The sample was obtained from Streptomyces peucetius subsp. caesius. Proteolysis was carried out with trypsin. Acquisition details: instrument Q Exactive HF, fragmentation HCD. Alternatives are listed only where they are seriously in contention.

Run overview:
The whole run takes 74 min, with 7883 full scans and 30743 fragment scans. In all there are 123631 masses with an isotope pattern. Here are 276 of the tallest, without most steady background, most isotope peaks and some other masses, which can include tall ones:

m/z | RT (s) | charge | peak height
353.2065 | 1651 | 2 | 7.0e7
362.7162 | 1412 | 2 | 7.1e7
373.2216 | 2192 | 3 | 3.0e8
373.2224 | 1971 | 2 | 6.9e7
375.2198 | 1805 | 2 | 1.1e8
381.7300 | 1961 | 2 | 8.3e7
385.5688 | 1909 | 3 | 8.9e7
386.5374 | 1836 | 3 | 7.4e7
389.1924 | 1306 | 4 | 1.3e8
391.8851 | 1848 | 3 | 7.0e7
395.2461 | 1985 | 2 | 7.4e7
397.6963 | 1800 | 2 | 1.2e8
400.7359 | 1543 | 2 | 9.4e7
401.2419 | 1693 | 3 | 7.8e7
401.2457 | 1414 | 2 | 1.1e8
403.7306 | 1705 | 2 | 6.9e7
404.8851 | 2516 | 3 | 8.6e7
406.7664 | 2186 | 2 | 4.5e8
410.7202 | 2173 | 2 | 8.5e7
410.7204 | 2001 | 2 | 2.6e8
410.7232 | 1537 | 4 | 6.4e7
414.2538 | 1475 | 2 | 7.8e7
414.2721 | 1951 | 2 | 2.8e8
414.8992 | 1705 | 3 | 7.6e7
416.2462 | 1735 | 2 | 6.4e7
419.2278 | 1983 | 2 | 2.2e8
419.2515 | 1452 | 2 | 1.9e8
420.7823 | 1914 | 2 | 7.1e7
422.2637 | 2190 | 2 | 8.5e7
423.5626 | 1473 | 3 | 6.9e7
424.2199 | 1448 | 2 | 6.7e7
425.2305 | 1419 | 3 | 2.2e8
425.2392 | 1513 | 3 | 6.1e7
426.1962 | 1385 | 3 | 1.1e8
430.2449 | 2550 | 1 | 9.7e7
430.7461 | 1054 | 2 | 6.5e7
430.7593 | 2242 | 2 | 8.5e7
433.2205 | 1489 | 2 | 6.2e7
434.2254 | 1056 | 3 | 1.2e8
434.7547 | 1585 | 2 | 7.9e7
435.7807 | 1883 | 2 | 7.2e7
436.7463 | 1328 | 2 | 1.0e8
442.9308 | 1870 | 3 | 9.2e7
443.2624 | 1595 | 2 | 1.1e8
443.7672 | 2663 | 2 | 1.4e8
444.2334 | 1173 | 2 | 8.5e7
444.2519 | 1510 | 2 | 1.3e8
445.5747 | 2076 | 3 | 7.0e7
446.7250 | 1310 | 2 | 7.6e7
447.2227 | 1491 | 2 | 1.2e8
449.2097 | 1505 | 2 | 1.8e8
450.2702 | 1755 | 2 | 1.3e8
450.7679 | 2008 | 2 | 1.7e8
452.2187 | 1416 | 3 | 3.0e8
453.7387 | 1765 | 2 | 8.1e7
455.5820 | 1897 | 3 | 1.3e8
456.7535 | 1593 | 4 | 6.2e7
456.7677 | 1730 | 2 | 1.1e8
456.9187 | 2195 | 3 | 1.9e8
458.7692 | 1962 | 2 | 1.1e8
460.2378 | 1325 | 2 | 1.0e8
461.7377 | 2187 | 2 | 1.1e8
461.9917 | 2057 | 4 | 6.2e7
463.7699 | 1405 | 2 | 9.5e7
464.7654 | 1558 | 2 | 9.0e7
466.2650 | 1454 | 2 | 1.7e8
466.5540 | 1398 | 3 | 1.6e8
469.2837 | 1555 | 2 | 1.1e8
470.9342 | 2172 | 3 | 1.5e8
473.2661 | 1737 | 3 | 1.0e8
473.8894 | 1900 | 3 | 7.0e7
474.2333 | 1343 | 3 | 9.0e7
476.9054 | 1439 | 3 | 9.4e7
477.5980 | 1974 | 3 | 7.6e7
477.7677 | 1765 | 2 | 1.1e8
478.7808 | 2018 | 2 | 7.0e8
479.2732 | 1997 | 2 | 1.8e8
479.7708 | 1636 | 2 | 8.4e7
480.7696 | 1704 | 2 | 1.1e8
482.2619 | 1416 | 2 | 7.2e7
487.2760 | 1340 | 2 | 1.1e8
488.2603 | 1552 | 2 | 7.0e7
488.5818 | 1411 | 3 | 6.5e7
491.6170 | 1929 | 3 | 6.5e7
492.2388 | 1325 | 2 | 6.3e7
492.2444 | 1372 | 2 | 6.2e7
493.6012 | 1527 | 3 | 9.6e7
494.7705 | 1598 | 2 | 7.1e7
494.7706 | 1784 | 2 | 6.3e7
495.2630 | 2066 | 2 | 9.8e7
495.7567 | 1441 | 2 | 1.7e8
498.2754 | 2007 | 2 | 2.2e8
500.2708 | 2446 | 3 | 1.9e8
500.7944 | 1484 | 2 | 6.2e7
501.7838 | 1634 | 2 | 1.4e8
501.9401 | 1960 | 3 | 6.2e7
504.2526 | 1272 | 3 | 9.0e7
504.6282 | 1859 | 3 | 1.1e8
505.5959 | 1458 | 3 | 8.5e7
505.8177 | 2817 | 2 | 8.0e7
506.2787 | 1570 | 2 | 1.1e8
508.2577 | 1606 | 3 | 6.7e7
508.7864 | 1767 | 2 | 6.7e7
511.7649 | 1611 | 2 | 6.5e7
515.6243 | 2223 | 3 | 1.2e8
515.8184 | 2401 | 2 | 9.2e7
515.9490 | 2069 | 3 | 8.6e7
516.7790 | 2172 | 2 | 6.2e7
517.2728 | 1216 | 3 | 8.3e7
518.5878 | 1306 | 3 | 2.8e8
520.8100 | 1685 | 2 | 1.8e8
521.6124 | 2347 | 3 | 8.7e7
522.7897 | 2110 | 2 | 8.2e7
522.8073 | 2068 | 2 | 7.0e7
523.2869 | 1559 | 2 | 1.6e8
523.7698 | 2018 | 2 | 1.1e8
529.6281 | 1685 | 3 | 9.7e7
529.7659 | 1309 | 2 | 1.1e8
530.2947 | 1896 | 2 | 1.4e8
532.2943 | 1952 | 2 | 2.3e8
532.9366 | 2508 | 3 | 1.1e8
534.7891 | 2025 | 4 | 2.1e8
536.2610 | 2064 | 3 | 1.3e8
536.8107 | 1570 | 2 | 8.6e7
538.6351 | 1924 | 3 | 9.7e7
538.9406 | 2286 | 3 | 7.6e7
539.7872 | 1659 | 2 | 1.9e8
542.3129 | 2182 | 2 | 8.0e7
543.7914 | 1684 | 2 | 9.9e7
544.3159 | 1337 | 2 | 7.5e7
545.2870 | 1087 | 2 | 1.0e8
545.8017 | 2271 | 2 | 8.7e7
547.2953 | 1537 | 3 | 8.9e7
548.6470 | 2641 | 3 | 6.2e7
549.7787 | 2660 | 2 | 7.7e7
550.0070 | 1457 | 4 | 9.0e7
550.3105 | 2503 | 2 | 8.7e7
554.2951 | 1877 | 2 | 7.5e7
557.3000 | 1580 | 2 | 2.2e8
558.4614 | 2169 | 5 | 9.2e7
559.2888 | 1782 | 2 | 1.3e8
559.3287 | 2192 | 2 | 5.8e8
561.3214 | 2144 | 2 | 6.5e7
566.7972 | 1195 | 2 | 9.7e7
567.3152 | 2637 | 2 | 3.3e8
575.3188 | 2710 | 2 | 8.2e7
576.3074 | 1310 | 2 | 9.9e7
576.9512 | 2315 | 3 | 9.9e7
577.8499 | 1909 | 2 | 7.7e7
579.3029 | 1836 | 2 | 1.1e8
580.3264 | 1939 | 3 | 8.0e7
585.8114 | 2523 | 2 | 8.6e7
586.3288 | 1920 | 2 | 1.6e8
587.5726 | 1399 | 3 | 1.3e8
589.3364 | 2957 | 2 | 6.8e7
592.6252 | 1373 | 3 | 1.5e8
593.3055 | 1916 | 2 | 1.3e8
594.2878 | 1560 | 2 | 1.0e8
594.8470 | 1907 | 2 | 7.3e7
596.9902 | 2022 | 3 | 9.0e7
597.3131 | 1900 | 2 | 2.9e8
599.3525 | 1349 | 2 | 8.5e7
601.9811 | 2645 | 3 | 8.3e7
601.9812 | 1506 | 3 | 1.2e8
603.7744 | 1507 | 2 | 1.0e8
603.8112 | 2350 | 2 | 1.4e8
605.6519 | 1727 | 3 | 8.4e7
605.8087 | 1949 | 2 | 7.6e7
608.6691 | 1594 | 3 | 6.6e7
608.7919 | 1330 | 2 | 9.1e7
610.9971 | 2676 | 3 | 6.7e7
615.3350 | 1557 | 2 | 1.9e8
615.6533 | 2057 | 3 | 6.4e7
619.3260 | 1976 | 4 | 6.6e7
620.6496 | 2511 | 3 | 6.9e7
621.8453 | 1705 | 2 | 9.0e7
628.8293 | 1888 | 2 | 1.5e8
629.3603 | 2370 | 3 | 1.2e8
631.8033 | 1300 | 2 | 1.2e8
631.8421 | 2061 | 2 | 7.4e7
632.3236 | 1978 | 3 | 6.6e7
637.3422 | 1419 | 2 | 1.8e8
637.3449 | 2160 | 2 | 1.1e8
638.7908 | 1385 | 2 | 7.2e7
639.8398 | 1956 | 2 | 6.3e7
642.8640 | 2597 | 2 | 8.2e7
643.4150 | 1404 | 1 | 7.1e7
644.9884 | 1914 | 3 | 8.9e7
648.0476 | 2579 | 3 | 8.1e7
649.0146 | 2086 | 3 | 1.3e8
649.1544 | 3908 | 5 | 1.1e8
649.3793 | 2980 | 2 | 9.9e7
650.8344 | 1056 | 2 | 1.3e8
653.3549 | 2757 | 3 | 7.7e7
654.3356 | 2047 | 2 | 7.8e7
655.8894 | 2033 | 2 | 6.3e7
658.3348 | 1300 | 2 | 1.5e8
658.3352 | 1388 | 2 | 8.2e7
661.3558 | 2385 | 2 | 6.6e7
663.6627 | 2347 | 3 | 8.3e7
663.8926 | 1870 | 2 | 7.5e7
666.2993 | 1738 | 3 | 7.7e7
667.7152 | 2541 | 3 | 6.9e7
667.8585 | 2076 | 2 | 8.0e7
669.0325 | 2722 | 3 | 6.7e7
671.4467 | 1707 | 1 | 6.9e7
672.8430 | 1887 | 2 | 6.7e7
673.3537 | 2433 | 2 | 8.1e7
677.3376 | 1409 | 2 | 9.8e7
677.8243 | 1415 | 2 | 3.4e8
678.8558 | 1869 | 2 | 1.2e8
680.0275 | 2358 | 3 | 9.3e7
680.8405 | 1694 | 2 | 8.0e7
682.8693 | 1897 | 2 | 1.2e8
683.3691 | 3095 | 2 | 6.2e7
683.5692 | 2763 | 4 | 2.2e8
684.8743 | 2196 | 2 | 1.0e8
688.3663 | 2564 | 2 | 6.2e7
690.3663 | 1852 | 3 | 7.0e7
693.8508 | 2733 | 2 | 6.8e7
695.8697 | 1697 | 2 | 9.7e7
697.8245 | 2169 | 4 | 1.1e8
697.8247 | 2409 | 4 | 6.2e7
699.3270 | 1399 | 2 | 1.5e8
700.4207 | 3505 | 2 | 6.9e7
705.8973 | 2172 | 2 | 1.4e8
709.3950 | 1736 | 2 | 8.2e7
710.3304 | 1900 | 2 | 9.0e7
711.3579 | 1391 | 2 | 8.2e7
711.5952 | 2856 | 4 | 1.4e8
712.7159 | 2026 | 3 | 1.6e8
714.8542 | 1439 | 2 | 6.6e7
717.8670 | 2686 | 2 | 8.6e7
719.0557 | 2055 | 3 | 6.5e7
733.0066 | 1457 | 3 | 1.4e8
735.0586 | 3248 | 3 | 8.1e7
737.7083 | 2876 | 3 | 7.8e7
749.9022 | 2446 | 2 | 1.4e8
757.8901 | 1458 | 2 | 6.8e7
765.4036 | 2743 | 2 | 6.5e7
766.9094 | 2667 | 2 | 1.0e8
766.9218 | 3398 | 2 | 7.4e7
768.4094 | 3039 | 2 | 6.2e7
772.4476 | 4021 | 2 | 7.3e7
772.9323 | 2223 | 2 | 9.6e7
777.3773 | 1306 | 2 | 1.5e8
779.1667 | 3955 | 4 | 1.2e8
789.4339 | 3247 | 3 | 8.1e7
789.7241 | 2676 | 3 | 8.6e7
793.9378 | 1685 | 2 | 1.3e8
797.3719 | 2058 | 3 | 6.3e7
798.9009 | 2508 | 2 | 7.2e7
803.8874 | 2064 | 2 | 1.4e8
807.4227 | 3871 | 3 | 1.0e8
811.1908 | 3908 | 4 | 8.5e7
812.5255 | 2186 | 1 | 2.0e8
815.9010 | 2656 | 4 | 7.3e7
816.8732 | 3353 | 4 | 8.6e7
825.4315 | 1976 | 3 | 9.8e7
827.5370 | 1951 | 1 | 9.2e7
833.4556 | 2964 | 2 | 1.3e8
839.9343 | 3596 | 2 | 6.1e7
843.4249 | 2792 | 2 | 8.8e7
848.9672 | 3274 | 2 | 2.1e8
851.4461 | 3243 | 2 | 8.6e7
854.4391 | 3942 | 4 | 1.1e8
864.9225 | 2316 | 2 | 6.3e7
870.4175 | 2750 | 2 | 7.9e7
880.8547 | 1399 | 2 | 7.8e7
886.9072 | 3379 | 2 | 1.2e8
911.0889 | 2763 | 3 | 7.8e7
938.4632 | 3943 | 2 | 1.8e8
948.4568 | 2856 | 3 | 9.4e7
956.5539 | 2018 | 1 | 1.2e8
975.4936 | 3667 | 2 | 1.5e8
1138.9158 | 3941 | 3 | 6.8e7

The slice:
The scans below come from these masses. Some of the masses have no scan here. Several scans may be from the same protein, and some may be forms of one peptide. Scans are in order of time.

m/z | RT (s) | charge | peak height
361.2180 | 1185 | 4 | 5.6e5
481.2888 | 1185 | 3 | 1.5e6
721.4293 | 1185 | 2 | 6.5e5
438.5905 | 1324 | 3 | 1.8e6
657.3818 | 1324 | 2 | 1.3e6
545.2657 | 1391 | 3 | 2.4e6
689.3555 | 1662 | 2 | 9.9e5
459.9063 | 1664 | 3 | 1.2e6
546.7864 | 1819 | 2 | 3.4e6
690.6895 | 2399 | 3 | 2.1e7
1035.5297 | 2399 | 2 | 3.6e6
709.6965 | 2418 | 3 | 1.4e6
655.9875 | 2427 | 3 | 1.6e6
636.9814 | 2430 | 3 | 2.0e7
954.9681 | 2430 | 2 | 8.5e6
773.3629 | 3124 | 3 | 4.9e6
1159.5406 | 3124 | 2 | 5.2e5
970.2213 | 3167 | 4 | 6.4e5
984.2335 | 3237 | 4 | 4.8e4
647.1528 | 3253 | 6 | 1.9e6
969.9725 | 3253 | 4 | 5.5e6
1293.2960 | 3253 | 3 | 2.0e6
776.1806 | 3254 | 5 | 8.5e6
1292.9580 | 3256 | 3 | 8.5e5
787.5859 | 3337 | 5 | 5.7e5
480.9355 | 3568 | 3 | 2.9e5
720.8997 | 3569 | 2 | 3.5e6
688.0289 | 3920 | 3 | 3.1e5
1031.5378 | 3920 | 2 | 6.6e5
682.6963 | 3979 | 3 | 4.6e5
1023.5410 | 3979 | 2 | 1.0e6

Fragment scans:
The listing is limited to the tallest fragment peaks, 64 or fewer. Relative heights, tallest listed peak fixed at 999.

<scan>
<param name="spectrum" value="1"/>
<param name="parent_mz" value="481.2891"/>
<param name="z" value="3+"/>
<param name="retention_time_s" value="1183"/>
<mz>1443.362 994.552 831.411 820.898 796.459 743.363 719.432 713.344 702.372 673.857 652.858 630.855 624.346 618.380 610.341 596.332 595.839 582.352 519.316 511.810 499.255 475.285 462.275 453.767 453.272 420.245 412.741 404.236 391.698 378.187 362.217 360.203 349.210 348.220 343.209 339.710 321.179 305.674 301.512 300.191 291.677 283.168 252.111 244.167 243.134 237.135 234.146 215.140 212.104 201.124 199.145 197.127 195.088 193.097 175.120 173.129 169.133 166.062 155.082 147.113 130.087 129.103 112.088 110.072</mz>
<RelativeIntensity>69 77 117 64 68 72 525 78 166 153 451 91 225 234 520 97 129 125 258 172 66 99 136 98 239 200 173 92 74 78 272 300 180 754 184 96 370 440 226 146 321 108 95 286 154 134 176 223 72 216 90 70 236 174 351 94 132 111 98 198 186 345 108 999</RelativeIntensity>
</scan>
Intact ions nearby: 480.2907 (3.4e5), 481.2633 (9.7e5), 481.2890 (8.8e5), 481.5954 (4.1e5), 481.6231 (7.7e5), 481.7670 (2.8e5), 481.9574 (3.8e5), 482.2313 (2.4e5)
Interpreted peaks:
110.072 → immonium H
719.432 → y7+
610.341 → b5+
305.674 → b5++
321.179 → y3+
129.103 → y1-H2O+
362.217 → b6++
519.316 → y5+
453.272 → b8-H2O++
618.380 → y6+
215.140 → internal IT
201.124 → internal TV
420.245 → y4+
147.113 → y1+
130.087 → y1-NH3+
234.146 → y2+
412.741 → b7++
511.810 → b9++
300.191 → internal TVV
462.275 → b8++
582.352 → a5+
112.088 → immonium R-NH3
475.285 → precursor-H2O+++
453.767 → b8-NH3++
173.129 → internal TV-CO
199.145 → internal VV
197.127 → internal IT-H2O
Assignment: KRTSHITVVVSSK - 99%

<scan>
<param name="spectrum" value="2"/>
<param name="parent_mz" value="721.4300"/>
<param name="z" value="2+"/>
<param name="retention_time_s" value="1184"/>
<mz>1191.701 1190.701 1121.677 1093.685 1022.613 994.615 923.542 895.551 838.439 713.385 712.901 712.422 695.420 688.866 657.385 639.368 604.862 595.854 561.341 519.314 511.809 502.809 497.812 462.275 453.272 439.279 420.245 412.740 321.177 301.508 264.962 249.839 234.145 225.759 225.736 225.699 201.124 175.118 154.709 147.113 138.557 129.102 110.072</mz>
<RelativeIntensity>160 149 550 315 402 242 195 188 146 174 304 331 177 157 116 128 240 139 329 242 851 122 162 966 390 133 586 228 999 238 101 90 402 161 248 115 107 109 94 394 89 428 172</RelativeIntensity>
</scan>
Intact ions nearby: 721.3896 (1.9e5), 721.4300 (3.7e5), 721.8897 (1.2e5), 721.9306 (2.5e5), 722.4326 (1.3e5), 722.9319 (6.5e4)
Same neutral mass as scan 1, in a different charge state and at about the same time. Shared peaks include that scan's b7++, b8++, b9++, y1+, y2+, y3+, y4+ and y5+.
Interpreted peaks:
321.177 → y3+
462.275 → b8++
511.809 → b9++
420.245 → y4+
1121.677 → b10+
129.102 → y1-H2O+
234.145 → y2+
1022.613 → b9+
147.113 → y1+
453.272 → b8-H2O++
712.422 → precursor-H2O++
561.341 → b10++
1093.685 → a10+
519.314 → y5+
994.615 → a9+
604.862 → b11++
412.740 → b7++
923.542 → b8+
895.551 → a8+
110.072 → immonium H
1191.701 → b11-H2O+ isotope
1190.701 → b11-H2O+
595.854 → b11-H2O++
639.368 → b12-H2O++
502.809 → b9-H2O++
657.385 → y12++
201.124 → internal TV
Assignment: KRTSHITVVVSSK - 99%

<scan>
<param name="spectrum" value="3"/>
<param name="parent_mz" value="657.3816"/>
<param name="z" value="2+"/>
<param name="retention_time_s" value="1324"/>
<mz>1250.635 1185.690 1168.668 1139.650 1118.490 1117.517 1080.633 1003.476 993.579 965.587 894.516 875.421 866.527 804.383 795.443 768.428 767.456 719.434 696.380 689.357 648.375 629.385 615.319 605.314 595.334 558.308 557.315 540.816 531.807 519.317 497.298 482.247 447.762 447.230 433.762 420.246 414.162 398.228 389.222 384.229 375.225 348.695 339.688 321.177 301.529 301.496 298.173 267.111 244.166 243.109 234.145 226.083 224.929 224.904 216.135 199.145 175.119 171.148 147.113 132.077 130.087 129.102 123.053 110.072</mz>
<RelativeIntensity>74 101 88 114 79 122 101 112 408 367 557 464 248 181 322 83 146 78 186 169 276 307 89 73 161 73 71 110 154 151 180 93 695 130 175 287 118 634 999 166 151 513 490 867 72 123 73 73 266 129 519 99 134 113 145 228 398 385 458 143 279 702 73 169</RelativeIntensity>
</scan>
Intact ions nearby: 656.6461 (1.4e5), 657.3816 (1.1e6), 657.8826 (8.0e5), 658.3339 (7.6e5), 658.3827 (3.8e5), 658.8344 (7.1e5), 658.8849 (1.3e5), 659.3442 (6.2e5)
Relative to scan 2, the neutral mass is about 128.10 Da lighter. The peaks in common include that scan's y1+, y2+, y3+, y4+ and y5+. Shifted by that mass, divided by the ion's charge: that scan's b7++ to 348.695 (b6++ here), b8+ to 795.443 (b7+ here), b8++ to 398.228 (b7++ here), b9+ to 894.516 (b8+ here), b9++ to 447.762 (b8++ here).
Interpreted peaks:
389.222 → b7-H2O++
321.177 → y3+
129.102 → y1-H2O+
447.762 → b8++
398.228 → b7++
894.516 → b8+
234.145 → y2+
348.695 → b6++
339.688 → b6-H2O++
147.113 → y1+
993.579 → b9+
965.587 → a9+
795.443 → b7+
420.246 → y4+
130.087 → y1-NH3+
648.375 → precursor-H2O++
866.527 → a8+
696.380 → b6+
497.298 → b9++
110.072 → immonium H
595.334 → b5+
531.807 → b10-H2O++
519.317 → y5+
767.456 → a7+
216.135 → y2-H2O+
1139.650 → y11-H2O+
540.816 → b10++
1080.633 → b10+
482.247 → b4+
719.434 → y7+
Assignment: RTSHITVVVSSK - 99%
Likely also present: VVNQADNSELAR, 2+, precursor 658.34. Ions: y1+ 175.119, b2+ 199.145, y6+ 689.357, y7+ 804.383, y8+ 875.421, y9+ 1003.476

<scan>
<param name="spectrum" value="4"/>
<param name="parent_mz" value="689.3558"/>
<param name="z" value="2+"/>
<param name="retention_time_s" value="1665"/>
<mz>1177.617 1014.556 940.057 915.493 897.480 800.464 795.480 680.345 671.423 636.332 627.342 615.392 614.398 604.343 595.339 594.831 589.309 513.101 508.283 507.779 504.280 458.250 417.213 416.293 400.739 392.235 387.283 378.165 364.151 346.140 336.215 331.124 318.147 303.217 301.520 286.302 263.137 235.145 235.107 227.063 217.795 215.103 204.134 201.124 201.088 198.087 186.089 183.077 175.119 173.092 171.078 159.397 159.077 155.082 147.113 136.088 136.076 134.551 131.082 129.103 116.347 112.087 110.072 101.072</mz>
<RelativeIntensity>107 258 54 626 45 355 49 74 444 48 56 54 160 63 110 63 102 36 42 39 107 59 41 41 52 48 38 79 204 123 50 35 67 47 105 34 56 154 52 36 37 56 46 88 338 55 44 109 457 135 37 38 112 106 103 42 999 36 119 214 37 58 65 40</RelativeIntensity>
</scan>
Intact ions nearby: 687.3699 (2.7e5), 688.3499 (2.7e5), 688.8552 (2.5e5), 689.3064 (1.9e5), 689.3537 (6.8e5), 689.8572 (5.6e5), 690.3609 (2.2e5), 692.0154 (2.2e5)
Interpreted peaks:
136.076 → immonium Y
915.493 → y8+
175.119 → y1+
671.423 → y6+
800.464 → y7+
201.088 → b2+
1014.556 → y9+
364.151 → b3+
614.398 → y5+
173.092 → a2+
346.140 → b3-H2O+
183.077 → b2-H2O+
1177.617 → y10+
155.082 → internal GP
589.309 → y10++
378.165 → internal YVD
680.345 → precursor-H2O++
458.250 → y8++
112.087 → immonium R-NH3
215.103 → internal VD
235.107 → internal AY
400.739 → y7++
336.215 → y6++
303.217 → y2+
897.480 → y8-H2O+
508.283 → y9++ isotope
416.293 → y3+
507.779 → y9++
Assignment: EAYVDEGPTLKR - 99%

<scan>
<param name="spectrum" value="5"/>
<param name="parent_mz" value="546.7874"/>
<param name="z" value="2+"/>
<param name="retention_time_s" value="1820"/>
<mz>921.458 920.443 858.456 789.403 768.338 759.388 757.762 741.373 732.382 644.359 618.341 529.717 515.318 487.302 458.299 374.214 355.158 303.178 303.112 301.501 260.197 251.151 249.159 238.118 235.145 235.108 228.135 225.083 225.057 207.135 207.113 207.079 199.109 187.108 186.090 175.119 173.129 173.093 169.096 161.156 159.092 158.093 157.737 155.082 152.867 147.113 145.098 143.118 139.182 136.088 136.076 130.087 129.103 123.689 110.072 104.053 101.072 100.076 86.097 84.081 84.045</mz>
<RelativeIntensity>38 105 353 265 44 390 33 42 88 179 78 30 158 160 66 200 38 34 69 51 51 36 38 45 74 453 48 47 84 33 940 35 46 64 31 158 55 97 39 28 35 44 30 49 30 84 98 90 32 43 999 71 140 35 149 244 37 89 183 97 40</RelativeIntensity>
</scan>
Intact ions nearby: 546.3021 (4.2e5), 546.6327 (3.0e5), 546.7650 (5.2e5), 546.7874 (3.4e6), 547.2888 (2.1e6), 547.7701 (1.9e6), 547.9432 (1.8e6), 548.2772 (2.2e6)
Interpreted peaks:
136.076 → immonium Y
207.113 → a2+
235.108 → b2+
759.388 → y7+
858.456 → y8+
86.097 → immonium L/I
644.359 → y6+
515.318 → y5+
129.103 → y1-H2O+
84.081 → immonium K-NH3
147.113 → y1+
130.087 → y1-NH3+
458.299 → y4+
260.197 → y2+
155.082 → internal GP
199.109 → internal PT
741.373 → y7-H2O+
84.045 → immonium E-H2O
249.159 → y5-H2O++
Assignment: AYVDEGPTLK - 90%

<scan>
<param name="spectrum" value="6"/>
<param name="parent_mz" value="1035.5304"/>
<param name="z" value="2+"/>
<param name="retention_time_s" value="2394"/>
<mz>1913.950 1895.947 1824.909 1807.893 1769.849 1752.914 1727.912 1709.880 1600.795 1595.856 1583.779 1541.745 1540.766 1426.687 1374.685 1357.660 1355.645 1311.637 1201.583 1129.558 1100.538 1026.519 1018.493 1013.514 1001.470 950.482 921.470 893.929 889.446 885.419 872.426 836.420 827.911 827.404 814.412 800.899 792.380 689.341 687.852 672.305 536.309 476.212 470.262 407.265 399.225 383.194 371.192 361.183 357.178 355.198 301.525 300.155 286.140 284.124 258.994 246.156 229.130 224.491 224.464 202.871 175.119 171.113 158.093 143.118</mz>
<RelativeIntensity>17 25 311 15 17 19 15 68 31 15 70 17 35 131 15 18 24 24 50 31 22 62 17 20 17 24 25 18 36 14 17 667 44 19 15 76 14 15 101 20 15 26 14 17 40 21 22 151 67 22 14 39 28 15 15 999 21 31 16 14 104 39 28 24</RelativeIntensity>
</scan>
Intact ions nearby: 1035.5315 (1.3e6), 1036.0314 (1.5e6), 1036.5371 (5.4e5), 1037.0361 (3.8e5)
Interpreted peaks:
246.156 → y2+
836.420 → y16++
1824.909 → b18+
361.183 → y3+
175.119 → y1+
687.852 → y13++
800.899 → y15++
1583.779 → y15-NH3+
1709.880 → b17+
1026.519 → precursor-H2O++
1201.583 → y11-NH3+
827.911 → y16-NH3++
399.225 → b4+
171.113 → b2+
300.155 → internal AID
889.446 → y8+
1600.795 → y15+
286.140 → internal EGV
158.093 → y1-NH3+
476.212 → y4+
1895.947 → b19+
950.482 → y18++
143.118 → a2+
371.192 → internal AIDA
1100.538 → y10-NH3+
383.194 → internal PEGV
229.130 → y2-NH3+
672.305 → y6-NH3+
827.404 → y16-H2O++
893.929 → y17++
1357.660 → y13-NH3+
1001.470 → y9-NH3+
872.426 → y8-NH3+
1769.849 → y17-NH3+
1018.493 → y9+
284.124 → internal DAP
689.341 → y6+
1807.893 → b18-NH3+
1374.685 → y13+
885.419 → y17-NH3++
792.380 → y15-NH3++
470.262 → b5+
Assignment: VAIDAPEGVTVETVGRDDAR - 99%

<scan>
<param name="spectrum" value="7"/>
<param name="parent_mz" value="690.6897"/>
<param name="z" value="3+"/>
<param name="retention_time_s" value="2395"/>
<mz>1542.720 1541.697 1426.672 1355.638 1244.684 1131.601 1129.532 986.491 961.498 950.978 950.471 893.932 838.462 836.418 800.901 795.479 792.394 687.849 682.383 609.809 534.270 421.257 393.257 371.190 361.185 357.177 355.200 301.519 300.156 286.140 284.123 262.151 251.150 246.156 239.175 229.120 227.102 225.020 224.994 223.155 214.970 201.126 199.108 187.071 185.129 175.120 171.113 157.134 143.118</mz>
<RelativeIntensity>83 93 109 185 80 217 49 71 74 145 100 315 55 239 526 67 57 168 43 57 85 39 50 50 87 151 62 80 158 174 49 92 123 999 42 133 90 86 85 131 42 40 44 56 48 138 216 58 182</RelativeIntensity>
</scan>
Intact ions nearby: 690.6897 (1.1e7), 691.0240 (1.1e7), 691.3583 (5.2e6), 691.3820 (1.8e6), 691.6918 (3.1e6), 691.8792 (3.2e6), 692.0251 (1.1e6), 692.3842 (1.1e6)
The same neutral mass as scan 6, in a different charge state and at about the same time. Recurring here: scan 6's y1+, y2+, y3+, y13++, y15++, y16++, y17++ and y18++.
Interpreted peaks:
246.156 → y2+
800.901 → y15++
893.932 → y17++
836.418 → y16++
171.113 → b2+
143.118 → a2+
286.140 → internal EGV
687.849 → y13++
300.156 → internal AID
950.978 → y18++ isotope
175.120 → y1+
229.120 → internal ID
950.471 → y18++
227.102 → internal PE
361.185 → y3+
157.134 → internal AI-CO
609.809 → y11++
792.394 → y15-NH3++
187.071 → internal DA
371.190 → internal AIDA
284.123 → internal DAP
185.129 → internal AI
199.108 → internal PE-CO
Assignment: VAIDAPEGVTVETVGRDDAR - 90%

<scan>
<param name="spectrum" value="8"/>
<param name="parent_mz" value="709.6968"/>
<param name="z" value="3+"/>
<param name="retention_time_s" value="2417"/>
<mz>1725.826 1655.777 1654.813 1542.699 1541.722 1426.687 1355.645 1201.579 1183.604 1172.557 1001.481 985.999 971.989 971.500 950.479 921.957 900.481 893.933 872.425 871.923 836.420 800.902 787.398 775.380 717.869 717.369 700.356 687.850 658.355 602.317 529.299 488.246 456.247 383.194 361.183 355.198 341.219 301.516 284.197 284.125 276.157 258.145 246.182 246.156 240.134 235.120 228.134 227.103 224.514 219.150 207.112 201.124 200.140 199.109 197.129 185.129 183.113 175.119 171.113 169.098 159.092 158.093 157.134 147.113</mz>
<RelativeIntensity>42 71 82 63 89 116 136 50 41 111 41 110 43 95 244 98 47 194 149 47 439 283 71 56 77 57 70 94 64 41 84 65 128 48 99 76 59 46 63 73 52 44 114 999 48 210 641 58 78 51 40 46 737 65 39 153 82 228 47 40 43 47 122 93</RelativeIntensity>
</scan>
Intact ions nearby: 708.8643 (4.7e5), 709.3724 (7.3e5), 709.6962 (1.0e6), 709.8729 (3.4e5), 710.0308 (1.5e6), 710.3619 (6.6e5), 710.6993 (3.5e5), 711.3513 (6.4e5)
Interpreted peaks:
246.156 → y2+
200.140 → a2+
228.134 → b2+
836.420 → y16++
800.902 → y15++
950.479 → y18++
175.119 → y1+
893.933 → y17++
185.129 → internal AI
872.425 → y8-NH3+
456.247 → b4+
157.134 → internal AI-CO
985.999 → y19++
361.183 → y3+
687.850 → y13++
183.113 → internal VT-H2O
1654.813 → y16-NH3+
284.125 → internal DAP
199.109 → internal PE-CO
341.219 → b3+
227.103 → internal PE
1201.579 → y11-NH3+
240.134 → internal GVT-H2O
383.194 → internal PEGV
158.093 → y1-NH3+
201.124 → internal VT
258.145 → internal GVT
169.098 → internal AP
Assignment: (+57.02)-VAIDAPEGVTVETVGRDDAR - 40%

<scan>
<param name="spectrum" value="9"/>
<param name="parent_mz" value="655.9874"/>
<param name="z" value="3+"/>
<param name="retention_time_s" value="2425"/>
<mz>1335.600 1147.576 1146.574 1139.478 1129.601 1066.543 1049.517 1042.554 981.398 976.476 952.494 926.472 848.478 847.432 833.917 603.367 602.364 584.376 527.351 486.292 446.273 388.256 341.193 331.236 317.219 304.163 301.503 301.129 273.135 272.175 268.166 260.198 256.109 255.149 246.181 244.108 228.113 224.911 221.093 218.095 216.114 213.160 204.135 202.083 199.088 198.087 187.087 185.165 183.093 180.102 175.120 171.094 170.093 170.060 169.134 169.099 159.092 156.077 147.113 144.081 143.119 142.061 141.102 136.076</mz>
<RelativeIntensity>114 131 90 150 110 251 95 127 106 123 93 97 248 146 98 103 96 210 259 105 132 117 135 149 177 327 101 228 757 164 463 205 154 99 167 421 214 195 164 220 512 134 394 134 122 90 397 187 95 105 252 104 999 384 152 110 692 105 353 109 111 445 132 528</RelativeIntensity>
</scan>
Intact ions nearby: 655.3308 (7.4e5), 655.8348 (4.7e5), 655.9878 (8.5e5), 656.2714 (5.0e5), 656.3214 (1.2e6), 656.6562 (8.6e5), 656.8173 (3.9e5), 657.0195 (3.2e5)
Interpreted peaks:
273.135 → a2+
159.092 → immonium W
136.076 → immonium Y
268.166 → internal APV
147.113 → y1+
527.351 → y5+
848.478 → y8+
301.129 → b2+
260.198 → y2+
331.236 → y3+
1042.554 → y10+
1129.601 → y11+
981.398 → b9+
926.472 → y17++
Assignment: (+57.02)-GWASNTYSGHYSAPVALK - 75%

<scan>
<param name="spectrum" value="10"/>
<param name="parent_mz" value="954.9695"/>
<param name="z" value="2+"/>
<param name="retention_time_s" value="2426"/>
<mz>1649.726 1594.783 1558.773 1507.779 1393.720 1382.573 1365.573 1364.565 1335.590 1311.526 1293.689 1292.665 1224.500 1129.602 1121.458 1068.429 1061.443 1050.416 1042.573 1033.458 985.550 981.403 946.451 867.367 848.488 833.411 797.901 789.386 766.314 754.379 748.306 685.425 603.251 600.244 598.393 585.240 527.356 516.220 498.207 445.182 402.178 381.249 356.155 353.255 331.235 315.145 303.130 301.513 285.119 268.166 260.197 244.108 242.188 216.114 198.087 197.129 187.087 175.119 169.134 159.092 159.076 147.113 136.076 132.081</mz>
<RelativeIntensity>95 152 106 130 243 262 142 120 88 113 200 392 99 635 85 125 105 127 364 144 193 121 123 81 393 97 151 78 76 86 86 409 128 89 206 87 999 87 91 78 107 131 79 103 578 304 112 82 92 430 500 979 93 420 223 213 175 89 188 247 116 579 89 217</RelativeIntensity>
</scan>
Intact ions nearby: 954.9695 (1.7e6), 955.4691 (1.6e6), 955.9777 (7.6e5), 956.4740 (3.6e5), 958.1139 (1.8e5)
Interpreted peaks:
527.356 → y5+
244.108 → b2+
1129.602 → y11+
147.113 → y1+
331.235 → y3+
260.197 → y2+
268.166 → internal APV
216.114 → a2+
685.425 → y7+
848.488 → y8+
1292.665 → y12+
1042.573 → y10+
315.145 → b3+
1382.573 → b13+
159.092 → immonium W
1393.720 → y13+
197.129 → internal PV
598.393 → y6+
985.550 → y9+
169.134 → internal PV-CO
1594.783 → y15+
797.901 → y15++
1365.573 → b13-H2O+ isotope
381.249 → internal PVAL
946.451 → precursor-NH3++
1364.565 → b13-H2O+
159.076 → internal AS
1311.526 → b12+
303.130 → internal SNT
402.178 → b4+
1061.443 → b10+
1224.500 → b11+
833.411 → y16++
1649.726 → b16+
242.188 → y2-H2O+
285.119 → internal SNT-H2O
498.207 → b5-H2O+
136.076 → immonium Y
600.244 → b6-NH3+
516.220 → b5+
754.379 → y14++
867.367 → b8+
445.182 → internal YSGH
789.386 → y15-NH3++
Assignment: GWASNTYSGHYSAPVALK - 99%

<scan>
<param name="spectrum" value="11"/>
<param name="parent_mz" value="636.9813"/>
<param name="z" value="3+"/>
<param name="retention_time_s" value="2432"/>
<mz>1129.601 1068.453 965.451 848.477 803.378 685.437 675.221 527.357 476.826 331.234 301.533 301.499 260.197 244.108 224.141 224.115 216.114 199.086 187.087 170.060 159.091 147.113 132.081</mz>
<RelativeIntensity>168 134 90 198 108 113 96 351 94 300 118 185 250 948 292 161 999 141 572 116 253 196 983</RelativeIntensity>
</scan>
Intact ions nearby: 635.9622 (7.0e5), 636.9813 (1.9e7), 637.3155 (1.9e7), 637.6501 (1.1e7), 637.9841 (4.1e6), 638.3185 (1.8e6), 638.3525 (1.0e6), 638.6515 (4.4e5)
The same neutral mass as scan 10, at another charge and at about the same time. Recurring here: scan 10's b2+, y1+, y2+, y3+, y5+ and y11+.
Interpreted peaks:
216.114 → a2+
244.108 → b2+
527.357 → y5+
331.234 → y3+
159.091 → immonium W
260.197 → y2+
147.113 → y1+
1129.601 → y11+
Assignment: GWASNTYSGHYSAPVALK - 90%

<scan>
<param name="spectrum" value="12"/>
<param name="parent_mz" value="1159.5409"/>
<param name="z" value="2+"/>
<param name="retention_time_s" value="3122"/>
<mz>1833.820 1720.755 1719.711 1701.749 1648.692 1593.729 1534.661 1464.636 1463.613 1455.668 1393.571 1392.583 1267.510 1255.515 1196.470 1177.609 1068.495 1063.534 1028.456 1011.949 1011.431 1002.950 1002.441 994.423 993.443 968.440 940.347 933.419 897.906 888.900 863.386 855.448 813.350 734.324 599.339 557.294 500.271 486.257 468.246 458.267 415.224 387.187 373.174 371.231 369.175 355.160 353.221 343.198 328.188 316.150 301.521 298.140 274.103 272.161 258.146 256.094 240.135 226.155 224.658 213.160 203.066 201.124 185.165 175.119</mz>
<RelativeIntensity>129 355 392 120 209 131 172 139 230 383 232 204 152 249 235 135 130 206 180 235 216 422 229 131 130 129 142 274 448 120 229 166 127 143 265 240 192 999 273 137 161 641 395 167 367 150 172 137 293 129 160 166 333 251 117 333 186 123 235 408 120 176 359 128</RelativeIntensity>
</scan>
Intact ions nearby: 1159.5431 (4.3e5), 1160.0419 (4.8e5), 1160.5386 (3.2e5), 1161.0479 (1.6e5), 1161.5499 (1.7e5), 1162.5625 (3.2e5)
Interpreted peaks:
486.257 → b5+
387.187 → internal LDSA
897.906 → b17++
213.160 → b2+
1719.711 → y16+
1455.668 → b14+
185.165 → a2+
274.103 → internal DSA
256.094 → internal DSA-H2O
328.188 → b3+
933.419 → b18++
468.246 → b5-H2O+
599.339 → b6+
272.161 → internal SAI
1255.515 → y11+
1011.949 → b20-NH3++
1463.613 → y13+
863.386 → y8+
1011.431 → b20-H2O++
1648.692 → y15+
1063.534 → b11+
1392.583 → y12+
201.124 → internal SL
1534.661 → y14+
855.448 → b9+
298.140 → internal LDS-H2O
415.224 → b4+
343.198 → internal SAIA
1177.609 → b12+
1068.495 → b21-NH3++
968.440 → b19-NH3++
316.150 → internal LDS
888.900 → b17-H2O++
203.066 → internal DS
1701.749 → y16-H2O+
Assignment: VLDSAIANAAHNYDHSDASSLF - 99%

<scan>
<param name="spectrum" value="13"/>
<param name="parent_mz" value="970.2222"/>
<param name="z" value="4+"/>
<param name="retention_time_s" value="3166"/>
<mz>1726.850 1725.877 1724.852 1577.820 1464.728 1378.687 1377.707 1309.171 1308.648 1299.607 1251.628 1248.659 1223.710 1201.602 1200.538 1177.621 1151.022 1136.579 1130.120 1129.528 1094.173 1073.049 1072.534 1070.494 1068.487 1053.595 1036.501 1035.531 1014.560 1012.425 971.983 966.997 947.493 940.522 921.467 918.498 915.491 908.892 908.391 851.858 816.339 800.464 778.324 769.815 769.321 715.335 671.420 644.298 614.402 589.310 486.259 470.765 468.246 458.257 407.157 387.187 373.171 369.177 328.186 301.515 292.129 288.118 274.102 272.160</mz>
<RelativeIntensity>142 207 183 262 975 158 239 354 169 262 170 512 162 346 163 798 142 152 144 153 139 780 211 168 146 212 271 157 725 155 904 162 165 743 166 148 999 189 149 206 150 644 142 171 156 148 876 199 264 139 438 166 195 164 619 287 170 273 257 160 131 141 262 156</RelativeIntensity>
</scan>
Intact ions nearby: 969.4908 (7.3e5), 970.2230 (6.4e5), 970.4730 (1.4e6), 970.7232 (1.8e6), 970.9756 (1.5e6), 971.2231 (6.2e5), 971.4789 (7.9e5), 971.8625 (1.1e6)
Interpreted peaks:
915.491 → y8+
1464.728 → y13+
671.420 → y6+
1177.621 → y10+
1014.560 → y9+
800.464 → y7+
1248.659 → y11+
486.259 → b5+
387.187 → internal LDSA
614.402 → y5+
274.102 → internal DSA
1577.820 → y14+
328.186 → b3+
1377.707 → y12+
468.246 → b5-H2O+
1724.852 → y15+
458.257 → y8++
272.160 → internal SAI
1012.425 → b20-NH3++
1068.487 → b21-H2O++
1151.022 → b22++
288.118 → internal SEA
589.310 → y10++
Assignment: VLDSAIANAAHN(+0.98)YDHSDASSLFISEAYVDEGPTLKR - 35%; VLDSAIAN(+0.98)AAHNYDHSDASSLFISEAYVDEGPTLKR - 35%
The doubt is over which residue is modified.

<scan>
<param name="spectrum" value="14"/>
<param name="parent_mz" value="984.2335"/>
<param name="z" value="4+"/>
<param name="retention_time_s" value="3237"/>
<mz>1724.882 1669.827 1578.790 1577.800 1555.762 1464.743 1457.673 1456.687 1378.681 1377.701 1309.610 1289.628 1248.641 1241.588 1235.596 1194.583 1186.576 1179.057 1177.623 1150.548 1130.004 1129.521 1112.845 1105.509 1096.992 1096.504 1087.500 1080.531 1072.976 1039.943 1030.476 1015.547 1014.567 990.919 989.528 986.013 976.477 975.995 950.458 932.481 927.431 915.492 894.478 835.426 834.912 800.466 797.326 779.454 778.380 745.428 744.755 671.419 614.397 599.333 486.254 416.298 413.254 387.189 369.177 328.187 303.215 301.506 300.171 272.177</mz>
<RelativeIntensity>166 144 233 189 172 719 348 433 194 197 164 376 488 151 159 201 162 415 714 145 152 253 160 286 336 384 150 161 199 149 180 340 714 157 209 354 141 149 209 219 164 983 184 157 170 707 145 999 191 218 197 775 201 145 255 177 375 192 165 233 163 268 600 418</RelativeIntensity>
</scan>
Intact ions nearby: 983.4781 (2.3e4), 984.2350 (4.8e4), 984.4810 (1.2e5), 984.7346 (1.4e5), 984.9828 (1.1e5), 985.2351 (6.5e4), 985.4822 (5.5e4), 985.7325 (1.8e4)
Interpreted peaks:
915.492 → y8+
671.419 → y6+
1464.743 → y13+
1014.567 → y9+
1177.623 → y10+
800.466 → y7+
1248.641 → y11+
1179.057 → b22++
1096.504 → b21-H2O++
1096.992 → b21-NH3++
1105.509 → b21++
486.254 → b5+
328.187 → b3+
1578.790 → y14+ isotope
614.397 → y5+
1377.701 → y12+
387.189 → internal LDSA
1577.800 → y14+
416.298 → y3+
1724.882 → y15+
303.215 → y2+
1235.596 → b23++
1039.943 → b20-H2O++
599.333 → b6+
Assignment: VLDSAIANAAH(+57.02)NYDHSDASSLFISEAYVDEGPTLKR - 15%; VLDSAIANAAHNYDH(+57.02)SDASSLFISEAYVDEGPTLKR - 15%
The doubt is over which residue is modified.

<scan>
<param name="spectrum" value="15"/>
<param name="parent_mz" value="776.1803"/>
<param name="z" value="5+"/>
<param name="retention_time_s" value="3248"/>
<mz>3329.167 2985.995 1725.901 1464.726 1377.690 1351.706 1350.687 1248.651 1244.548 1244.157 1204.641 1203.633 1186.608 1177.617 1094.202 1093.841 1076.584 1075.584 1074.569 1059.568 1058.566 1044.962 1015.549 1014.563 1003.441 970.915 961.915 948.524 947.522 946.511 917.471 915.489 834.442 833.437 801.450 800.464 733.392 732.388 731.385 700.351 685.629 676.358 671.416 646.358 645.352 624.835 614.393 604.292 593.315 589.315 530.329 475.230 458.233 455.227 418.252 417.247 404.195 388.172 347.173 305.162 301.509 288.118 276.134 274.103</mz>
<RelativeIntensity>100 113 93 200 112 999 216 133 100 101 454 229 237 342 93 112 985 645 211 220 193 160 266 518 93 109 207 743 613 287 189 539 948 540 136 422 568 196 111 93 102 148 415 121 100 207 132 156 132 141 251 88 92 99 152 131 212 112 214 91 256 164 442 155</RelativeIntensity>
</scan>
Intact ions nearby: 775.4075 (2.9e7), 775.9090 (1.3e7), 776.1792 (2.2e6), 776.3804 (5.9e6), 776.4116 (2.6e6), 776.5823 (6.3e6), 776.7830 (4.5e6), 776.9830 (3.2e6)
Against scan 4, the neutral mass is about 2499.17 Da heavier. Recurring here: that scan's y5+, y6+, y7+, y8+, y9+ and y10++.
Interpreted peaks:
915.489 → y8+
1014.563 → y9+
800.464 → y7+
671.416 → y6+
1177.617 → b12+
624.835 → y11++
1464.726 → y13+
589.315 → y10++
1248.651 → y11+
614.393 → y5+
1377.690 → y12+
Assignment: VLDSAIANAAHNYDHSDASSLFISEAYVDEGPTLKR - 90%
Likely also present: AQFQQLTSDLLER, 2+, precursor 774.91. Ions: b3+ 347.173, y3+ 417.247, b4+ 475.230, y4+ 530.329, y5+ 645.352, y6+ 732.388, y7+ 833.437

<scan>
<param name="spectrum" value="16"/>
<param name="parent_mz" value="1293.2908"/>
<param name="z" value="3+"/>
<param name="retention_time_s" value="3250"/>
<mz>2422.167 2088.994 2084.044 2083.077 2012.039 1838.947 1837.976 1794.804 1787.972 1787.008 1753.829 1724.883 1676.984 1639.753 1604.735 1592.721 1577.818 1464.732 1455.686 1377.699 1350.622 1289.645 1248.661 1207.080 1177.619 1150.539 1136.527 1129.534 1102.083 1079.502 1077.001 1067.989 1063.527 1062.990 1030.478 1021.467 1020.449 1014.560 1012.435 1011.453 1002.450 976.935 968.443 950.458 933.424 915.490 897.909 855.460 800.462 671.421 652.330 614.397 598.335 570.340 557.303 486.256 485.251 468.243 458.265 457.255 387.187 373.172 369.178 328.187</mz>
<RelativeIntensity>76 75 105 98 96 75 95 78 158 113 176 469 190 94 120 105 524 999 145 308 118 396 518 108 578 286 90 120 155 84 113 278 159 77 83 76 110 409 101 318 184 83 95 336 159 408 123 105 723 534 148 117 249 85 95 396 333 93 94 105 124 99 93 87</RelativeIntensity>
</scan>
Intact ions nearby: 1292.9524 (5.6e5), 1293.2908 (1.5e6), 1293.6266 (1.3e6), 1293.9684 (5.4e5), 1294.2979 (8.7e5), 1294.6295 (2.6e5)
Interpreted peaks:
1464.732 → y13+
800.462 → y7+
671.421 → y6+
1577.818 → y14+
1248.661 → y11+
1724.883 → y15+
1014.560 → y9+
915.490 → y8+
486.256 → b5+
1011.453 → b20-H2O++
1377.699 → y12+
1150.539 → b22++
1067.989 → b21-H2O++
933.424 → b18++
1455.686 → b14+
387.187 → internal LDSA
897.909 → b17++
1350.622 → b26++
614.397 → y5+
1077.001 → b21++
1020.449 → b20++
1207.080 → b23++
855.460 → b9+
2083.077 → y19+
2012.039 → y18+
1837.976 → y16+
1639.753 → y30++
458.265 → a5+
468.243 → b5-H2O+
328.187 → b3+
976.935 → b19++
1794.804 → b17+
2422.167 → y22+
Assignment: VLDSAIANAAHNYDHSDASSLFISEAYVDEGPTLKR with an M+1 precursor - 90%

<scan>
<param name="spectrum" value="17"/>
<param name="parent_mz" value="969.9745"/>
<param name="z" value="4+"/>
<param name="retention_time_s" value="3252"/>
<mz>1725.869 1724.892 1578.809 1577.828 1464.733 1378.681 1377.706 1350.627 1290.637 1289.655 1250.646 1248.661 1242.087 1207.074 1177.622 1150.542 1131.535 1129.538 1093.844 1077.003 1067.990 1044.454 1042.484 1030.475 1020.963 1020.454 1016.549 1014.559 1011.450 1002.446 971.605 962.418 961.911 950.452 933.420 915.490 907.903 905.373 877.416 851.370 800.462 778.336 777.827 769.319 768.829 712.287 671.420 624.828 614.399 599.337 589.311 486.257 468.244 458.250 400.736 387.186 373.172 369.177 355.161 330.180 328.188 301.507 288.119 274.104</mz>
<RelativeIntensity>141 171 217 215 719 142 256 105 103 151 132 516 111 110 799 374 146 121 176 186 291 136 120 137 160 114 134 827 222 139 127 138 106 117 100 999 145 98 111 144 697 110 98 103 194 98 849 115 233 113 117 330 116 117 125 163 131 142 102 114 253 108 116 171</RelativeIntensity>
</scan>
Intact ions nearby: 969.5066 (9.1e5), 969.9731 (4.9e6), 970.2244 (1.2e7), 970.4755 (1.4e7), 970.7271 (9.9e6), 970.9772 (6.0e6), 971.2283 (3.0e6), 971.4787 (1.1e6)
Same neutral mass as scan 15, at another charge and at about the same time. Shared peaks include scan 15's y6+, y7+, y8+, y9+, y11+, y11++, y12+ and y13+.
Interpreted peaks:
915.490 → y8+
671.420 → y6+
1014.559 → y9+
1177.622 → y10+
1464.733 → y13+
800.462 → y7+
1248.661 → y11+
1150.542 → b22++
486.257 → b5+
1067.990 → b21-H2O++
1377.706 → y12+
328.188 → b3+
614.399 → y5+
1011.450 → b20-H2O++
1577.828 → y14+
1077.003 → b21++
274.104 → internal DSA
1724.892 → y15+
387.186 → internal LDSA
1020.963 → b20++ isotope
400.736 → y7++
589.311 → b12++
458.250 → y8++
288.119 → internal SEA
468.244 → b5-H2O+
624.828 → y11++
1020.454 → b20++
599.337 → b6+
1242.087 → b24-NH3++
1207.074 → b23++
1350.627 → b26++
933.420 → b18++
Assignment: VLDSAIANAAHNYDHSDASSLFISEAYVDEGPTLKR - 90%

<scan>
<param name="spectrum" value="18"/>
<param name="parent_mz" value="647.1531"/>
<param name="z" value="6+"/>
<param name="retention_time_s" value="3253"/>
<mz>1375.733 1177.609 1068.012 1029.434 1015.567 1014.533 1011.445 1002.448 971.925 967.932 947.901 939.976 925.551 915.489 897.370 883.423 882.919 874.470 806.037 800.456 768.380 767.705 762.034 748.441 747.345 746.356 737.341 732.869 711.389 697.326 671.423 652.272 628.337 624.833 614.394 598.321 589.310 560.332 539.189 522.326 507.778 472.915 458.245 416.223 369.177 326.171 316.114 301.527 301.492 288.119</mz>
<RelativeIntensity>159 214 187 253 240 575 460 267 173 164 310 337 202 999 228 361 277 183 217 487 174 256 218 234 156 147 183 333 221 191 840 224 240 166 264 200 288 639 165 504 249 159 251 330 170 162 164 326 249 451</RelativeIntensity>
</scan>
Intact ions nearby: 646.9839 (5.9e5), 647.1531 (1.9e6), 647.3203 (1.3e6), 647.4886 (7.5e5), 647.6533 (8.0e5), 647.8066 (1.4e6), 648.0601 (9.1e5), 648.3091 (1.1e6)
Interpreted peaks:
915.489 → y8+
671.423 → y6+
800.456 → y7+
1011.445 → b20-H2O++
288.119 → internal SEA
732.869 → y13++
589.310 → b12++
614.394 → y5+
458.245 → y8++
507.778 → y9++
1177.609 → b12+
1068.012 → b21-H2O++
624.833 → y11++
967.932 → b19-H2O++
Assignment: VLDSAIANAAHNYDHSDASSLFISEAYVDEGPTLKR with an M+1 precursor - 55%

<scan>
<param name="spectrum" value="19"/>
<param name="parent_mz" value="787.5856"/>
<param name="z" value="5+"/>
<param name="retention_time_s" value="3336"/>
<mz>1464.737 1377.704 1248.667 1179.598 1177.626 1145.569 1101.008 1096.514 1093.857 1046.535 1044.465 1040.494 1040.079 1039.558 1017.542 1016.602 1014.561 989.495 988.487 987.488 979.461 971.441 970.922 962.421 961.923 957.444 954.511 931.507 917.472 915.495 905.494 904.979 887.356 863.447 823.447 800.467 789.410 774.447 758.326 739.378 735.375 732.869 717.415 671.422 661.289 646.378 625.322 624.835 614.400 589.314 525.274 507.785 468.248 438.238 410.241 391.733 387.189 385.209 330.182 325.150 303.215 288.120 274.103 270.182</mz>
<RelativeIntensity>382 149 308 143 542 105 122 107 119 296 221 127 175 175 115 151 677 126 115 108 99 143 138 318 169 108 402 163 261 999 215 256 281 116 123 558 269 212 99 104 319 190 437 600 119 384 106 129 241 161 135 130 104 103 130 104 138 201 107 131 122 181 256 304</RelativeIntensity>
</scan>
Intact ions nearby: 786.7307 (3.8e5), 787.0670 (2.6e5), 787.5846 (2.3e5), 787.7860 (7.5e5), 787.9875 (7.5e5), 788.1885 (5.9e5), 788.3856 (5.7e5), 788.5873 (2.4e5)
Interpreted peaks:
915.495 → y8+
1014.561 → y9+
671.422 → y6+
800.467 → y7+
1177.626 → y10+
1464.737 → y13+
1248.667 → y11+
270.182 → b2+
789.410 → y14++
274.103 → internal DSA
614.400 → y5+
385.209 → b3+
732.869 → y13++
288.120 → internal SEA
589.314 → y10++
1377.704 → y12+
387.189 → internal LDSA
525.274 → b5-H2O+
507.785 → y9++
624.835 → y11++
303.215 → y2+
1096.514 → b21-H2O++
391.733 → y7-H2O++
Assignment: (+57.02)-VLDSAIANAAHNYDHSDASSLFISEAYVDEGPTLKR - 35%

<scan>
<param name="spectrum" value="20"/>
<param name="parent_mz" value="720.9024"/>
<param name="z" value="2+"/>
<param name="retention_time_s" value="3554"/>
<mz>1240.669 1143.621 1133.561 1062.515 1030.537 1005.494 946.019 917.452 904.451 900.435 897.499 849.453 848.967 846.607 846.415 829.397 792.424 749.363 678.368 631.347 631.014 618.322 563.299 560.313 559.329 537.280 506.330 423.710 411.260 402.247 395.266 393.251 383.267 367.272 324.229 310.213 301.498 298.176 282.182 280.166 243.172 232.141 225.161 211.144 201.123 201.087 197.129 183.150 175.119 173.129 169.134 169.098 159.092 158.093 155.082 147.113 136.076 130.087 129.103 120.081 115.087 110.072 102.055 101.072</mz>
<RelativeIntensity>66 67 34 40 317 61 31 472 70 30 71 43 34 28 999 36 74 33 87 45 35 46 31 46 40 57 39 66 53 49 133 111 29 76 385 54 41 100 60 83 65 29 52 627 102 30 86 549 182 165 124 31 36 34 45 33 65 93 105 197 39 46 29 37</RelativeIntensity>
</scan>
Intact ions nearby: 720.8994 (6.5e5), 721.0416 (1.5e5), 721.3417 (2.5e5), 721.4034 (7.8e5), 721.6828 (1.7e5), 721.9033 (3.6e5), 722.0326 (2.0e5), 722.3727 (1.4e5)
Interpreted peaks:
846.415 → y8+
211.144 → internal LP
183.150 → internal LP-CO
917.452 → y9+
324.229 → internal LPL
1030.537 → y10+
175.119 → y1+
173.129 → a2+
395.266 → internal PLLA
393.251 → b4-H2O+
201.123 → b2+
298.176 → b3+
280.166 → b3-H2O+
1143.621 → y11+
423.710 → y8++
1240.669 → y12+
282.182 → internal LAP
411.260 → b4+
402.247 → y4+
618.322 → y6+
506.330 → b5-H2O+
158.093 → y1-NH3+
749.363 → y7+
169.098 → internal AP
232.141 → y2+
102.055 → immonium E
383.267 → a4+
Assignment: SLPLLAPMSEVAGR - 99%

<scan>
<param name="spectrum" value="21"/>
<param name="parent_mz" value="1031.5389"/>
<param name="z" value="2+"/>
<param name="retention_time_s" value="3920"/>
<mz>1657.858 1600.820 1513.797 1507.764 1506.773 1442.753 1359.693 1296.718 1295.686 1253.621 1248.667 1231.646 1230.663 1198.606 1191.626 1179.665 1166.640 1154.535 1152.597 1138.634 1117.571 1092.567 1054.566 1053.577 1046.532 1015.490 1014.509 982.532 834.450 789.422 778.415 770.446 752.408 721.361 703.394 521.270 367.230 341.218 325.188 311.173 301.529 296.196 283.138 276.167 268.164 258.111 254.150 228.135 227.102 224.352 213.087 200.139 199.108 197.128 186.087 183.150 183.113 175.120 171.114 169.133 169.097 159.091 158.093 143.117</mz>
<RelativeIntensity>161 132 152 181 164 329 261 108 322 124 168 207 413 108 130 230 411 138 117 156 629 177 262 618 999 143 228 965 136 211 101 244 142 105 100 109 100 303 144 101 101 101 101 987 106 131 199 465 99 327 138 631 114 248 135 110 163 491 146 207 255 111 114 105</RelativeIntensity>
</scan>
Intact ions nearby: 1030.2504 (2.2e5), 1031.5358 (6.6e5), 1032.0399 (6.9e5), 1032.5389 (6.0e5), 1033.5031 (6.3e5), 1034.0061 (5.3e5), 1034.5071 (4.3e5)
Interpreted peaks:
1046.532 → y9+
982.532 → y9-CH4SO+
200.139 → a2+
1117.571 → y10+
1053.577 → y10-CH4SO+
175.120 → y1+
228.135 → b2+
1230.663 → y11+
1442.753 → b14+
341.218 → b3+
1359.693 → y12+
1507.764 → y13+ isotope
1506.773 → y13+
1657.858 → y16-CH4SO+
1513.797 → y14-CH4SO+
834.450 → y7+
158.093 → y1-NH3+
721.361 → y6+
Assignment: NLLGSAFELAPDLTM(+15.99)QAVR - 99%

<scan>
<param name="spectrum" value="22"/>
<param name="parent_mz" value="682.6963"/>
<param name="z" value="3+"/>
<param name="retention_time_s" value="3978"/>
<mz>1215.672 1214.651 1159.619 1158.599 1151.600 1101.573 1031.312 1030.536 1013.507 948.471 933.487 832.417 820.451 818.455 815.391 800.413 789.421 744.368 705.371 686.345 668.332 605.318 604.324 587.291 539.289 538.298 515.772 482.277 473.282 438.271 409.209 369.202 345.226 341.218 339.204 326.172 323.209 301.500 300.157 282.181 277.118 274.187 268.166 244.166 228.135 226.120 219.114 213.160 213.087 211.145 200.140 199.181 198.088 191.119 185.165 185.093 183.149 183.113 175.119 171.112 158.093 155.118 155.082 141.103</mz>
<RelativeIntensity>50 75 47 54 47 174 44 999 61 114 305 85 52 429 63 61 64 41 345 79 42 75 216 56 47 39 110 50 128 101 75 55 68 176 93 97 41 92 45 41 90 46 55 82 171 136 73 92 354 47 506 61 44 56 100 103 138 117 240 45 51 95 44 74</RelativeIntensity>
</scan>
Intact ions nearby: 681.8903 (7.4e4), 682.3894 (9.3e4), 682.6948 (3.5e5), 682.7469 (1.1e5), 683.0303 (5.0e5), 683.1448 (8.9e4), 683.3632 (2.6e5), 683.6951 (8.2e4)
Relative to scan 21, the neutral mass is about 16.00 Da lighter. Recurring here: scan 21's b2+, b3+ and y1+. Shifted by that mass: that scan's y6+ to 705.371, y7+ to 818.455, y9+ to 1030.536, y10+ to 1101.573, y11+ to 1214.651.
Interpreted peaks:
1030.536 → y9+
200.140 → a2+
818.455 → y7+
213.087 → internal PD
705.371 → y6+
933.487 → y8+
175.119 → y1+
604.324 → y5+
341.218 → b3+
1101.573 → y10+
228.135 → b2+
473.282 → y4+
515.772 → y9++
185.093 → internal PD-CO
326.172 → internal PDL
277.118 → internal FE
832.417 → b8+
686.345 → b7-NH3+
1214.651 → y11+
219.114 → internal AF
345.226 → y3+
815.391 → b8-NH3+
1013.507 → y9-NH3+
191.119 → internal AF-CO
158.093 → y1-NH3+
274.187 → y2+
171.112 → internal LG
323.209 → b3-H2O+
282.181 → internal LAP
538.298 → b6-H2O+
Assignment: NLLGSAFELAPDLTMQAVR - 99%

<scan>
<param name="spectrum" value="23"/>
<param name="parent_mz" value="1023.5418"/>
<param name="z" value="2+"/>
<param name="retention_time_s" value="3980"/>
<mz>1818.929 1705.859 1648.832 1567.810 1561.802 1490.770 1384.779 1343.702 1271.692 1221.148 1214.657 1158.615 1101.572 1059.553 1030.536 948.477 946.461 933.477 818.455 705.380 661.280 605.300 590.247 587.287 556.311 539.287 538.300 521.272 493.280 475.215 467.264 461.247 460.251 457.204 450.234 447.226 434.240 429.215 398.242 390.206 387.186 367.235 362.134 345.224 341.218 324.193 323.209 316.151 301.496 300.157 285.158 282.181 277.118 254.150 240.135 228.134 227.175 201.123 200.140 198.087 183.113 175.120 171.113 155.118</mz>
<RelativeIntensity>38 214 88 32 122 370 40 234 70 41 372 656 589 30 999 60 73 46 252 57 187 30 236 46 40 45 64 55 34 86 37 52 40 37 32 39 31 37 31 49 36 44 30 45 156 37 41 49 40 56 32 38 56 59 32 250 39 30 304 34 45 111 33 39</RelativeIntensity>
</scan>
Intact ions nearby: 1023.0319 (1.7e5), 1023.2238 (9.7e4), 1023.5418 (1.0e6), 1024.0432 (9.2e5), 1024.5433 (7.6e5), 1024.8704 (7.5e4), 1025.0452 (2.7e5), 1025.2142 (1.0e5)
The same neutral mass as scan 22, at another charge and at about the same time. Recurring here: scan 22's b3+, y1+, y3+, y7+, y8+, y9+, y10+ and y11+.
Interpreted peaks:
1030.536 → y9+
1101.572 → y10+
1214.657 → y11+
1490.770 → y13+
200.140 → a2+
818.455 → y7+
228.134 → b2+
1343.702 → y12+
1705.859 → y16+
341.218 → b3+
1561.802 → y14+
175.120 → y1+
1648.832 → y15+
538.300 → b6-H2O+
277.118 → internal FE
390.206 → internal FEL
933.477 → y8+
539.287 → b6-NH3+
345.224 → y3+
323.209 → b3-H2O+
556.311 → b6+
227.175 → internal LL
1818.929 → y17+
282.181 → internal LAP
467.264 → b5-H2O+
324.193 → b3-NH3+
171.113 → internal LG
398.242 → b4+
Assignment: NLLGSAFELAPDLTMQAVR - 99%

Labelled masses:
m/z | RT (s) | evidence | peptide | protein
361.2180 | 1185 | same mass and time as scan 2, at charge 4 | KRTSHITVVVSSK | rplV
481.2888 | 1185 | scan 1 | KRTSHITVVVSSK | rplV
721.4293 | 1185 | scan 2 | KRTSHITVVVSSK | rplV
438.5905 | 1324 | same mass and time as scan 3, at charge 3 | RTSHITVVVSSK | rplV
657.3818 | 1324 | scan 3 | RTSHITVVVSSK | rplV
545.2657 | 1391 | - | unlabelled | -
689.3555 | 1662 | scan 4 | EAYVDEGPTLKR | rplV
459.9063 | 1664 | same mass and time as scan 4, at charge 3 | EAYVDEGPTLKR | rplV
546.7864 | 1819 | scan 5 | AYVDEGPTLK | rplV
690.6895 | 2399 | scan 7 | VAIDAPEGVTVETVGRDDAR | -
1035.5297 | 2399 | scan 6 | VAIDAPEGVTVETVGRDDAR | -
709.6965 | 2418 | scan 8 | (+57.02)-VAIDAPEGVTVETVGRDDAR (only a guess) | -
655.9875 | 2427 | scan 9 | (+57.02)-GWASNTYSGHYSAPVALK (uncertain) | -
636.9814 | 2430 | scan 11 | GWASNTYSGHYSAPVALK | -
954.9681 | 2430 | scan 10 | GWASNTYSGHYSAPVALK | -
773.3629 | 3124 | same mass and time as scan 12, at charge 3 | VLDSAIANAAHNYDHSDASSLF | rplV
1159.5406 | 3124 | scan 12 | VLDSAIANAAHNYDHSDASSLF | rplV
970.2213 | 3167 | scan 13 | VLDSAIANAAHN(+0.98)YDHSDASSLFISEAYVDEGPTLKR (only a guess) | rplV, if the peptide is right
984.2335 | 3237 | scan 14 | VLDSAIANAAH(+57.02)NYDHSDASSLFISEAYVDEGPTLKR (only a guess) | rplV, if the peptide is right
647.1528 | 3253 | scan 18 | VLDSAIANAAHNYDHSDASSLFISEAYVDEGPTLKR with an M+1 precursor (uncertain) | rplV, if the peptide is right
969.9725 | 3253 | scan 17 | VLDSAIANAAHNYDHSDASSLFISEAYVDEGPTLKR | rplV
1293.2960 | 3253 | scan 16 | VLDSAIANAAHNYDHSDASSLFISEAYVDEGPTLKR with an M+1 precursor | rplV
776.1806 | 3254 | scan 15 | VLDSAIANAAHNYDHSDASSLFISEAYVDEGPTLKR | rplV
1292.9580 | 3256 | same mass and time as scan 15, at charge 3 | VLDSAIANAAHNYDHSDASSLFISEAYVDEGPTLKR | rplV
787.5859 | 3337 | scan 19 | (+57.02)-VLDSAIANAAHNYDHSDASSLFISEAYVDEGPTLKR (only a guess) | rplV, if the peptide is right
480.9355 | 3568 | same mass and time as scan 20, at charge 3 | SLPLLAPMSEVAGR | -
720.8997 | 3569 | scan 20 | SLPLLAPMSEVAGR | -
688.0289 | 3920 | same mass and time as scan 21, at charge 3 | NLLGSAFELAPDLTM(+15.99)QAVR | -
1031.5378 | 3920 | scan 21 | NLLGSAFELAPDLTM(+15.99)QAVR | -
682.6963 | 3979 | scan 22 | NLLGSAFELAPDLTMQAVR | -
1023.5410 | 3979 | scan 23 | NLLGSAFELAPDLTMQAVR | -

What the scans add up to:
- Scans 1, 2, 3, 4, 5, 12, 15, 16 and 17: 6 peptides of Large ribosomal subunit protein uL22 (rplV, A0ABY6IHZ5). These scans cover residues 50-85 and 99-111 of its 115 residues. Scans 13, 14, 18 and 19 may belong here too.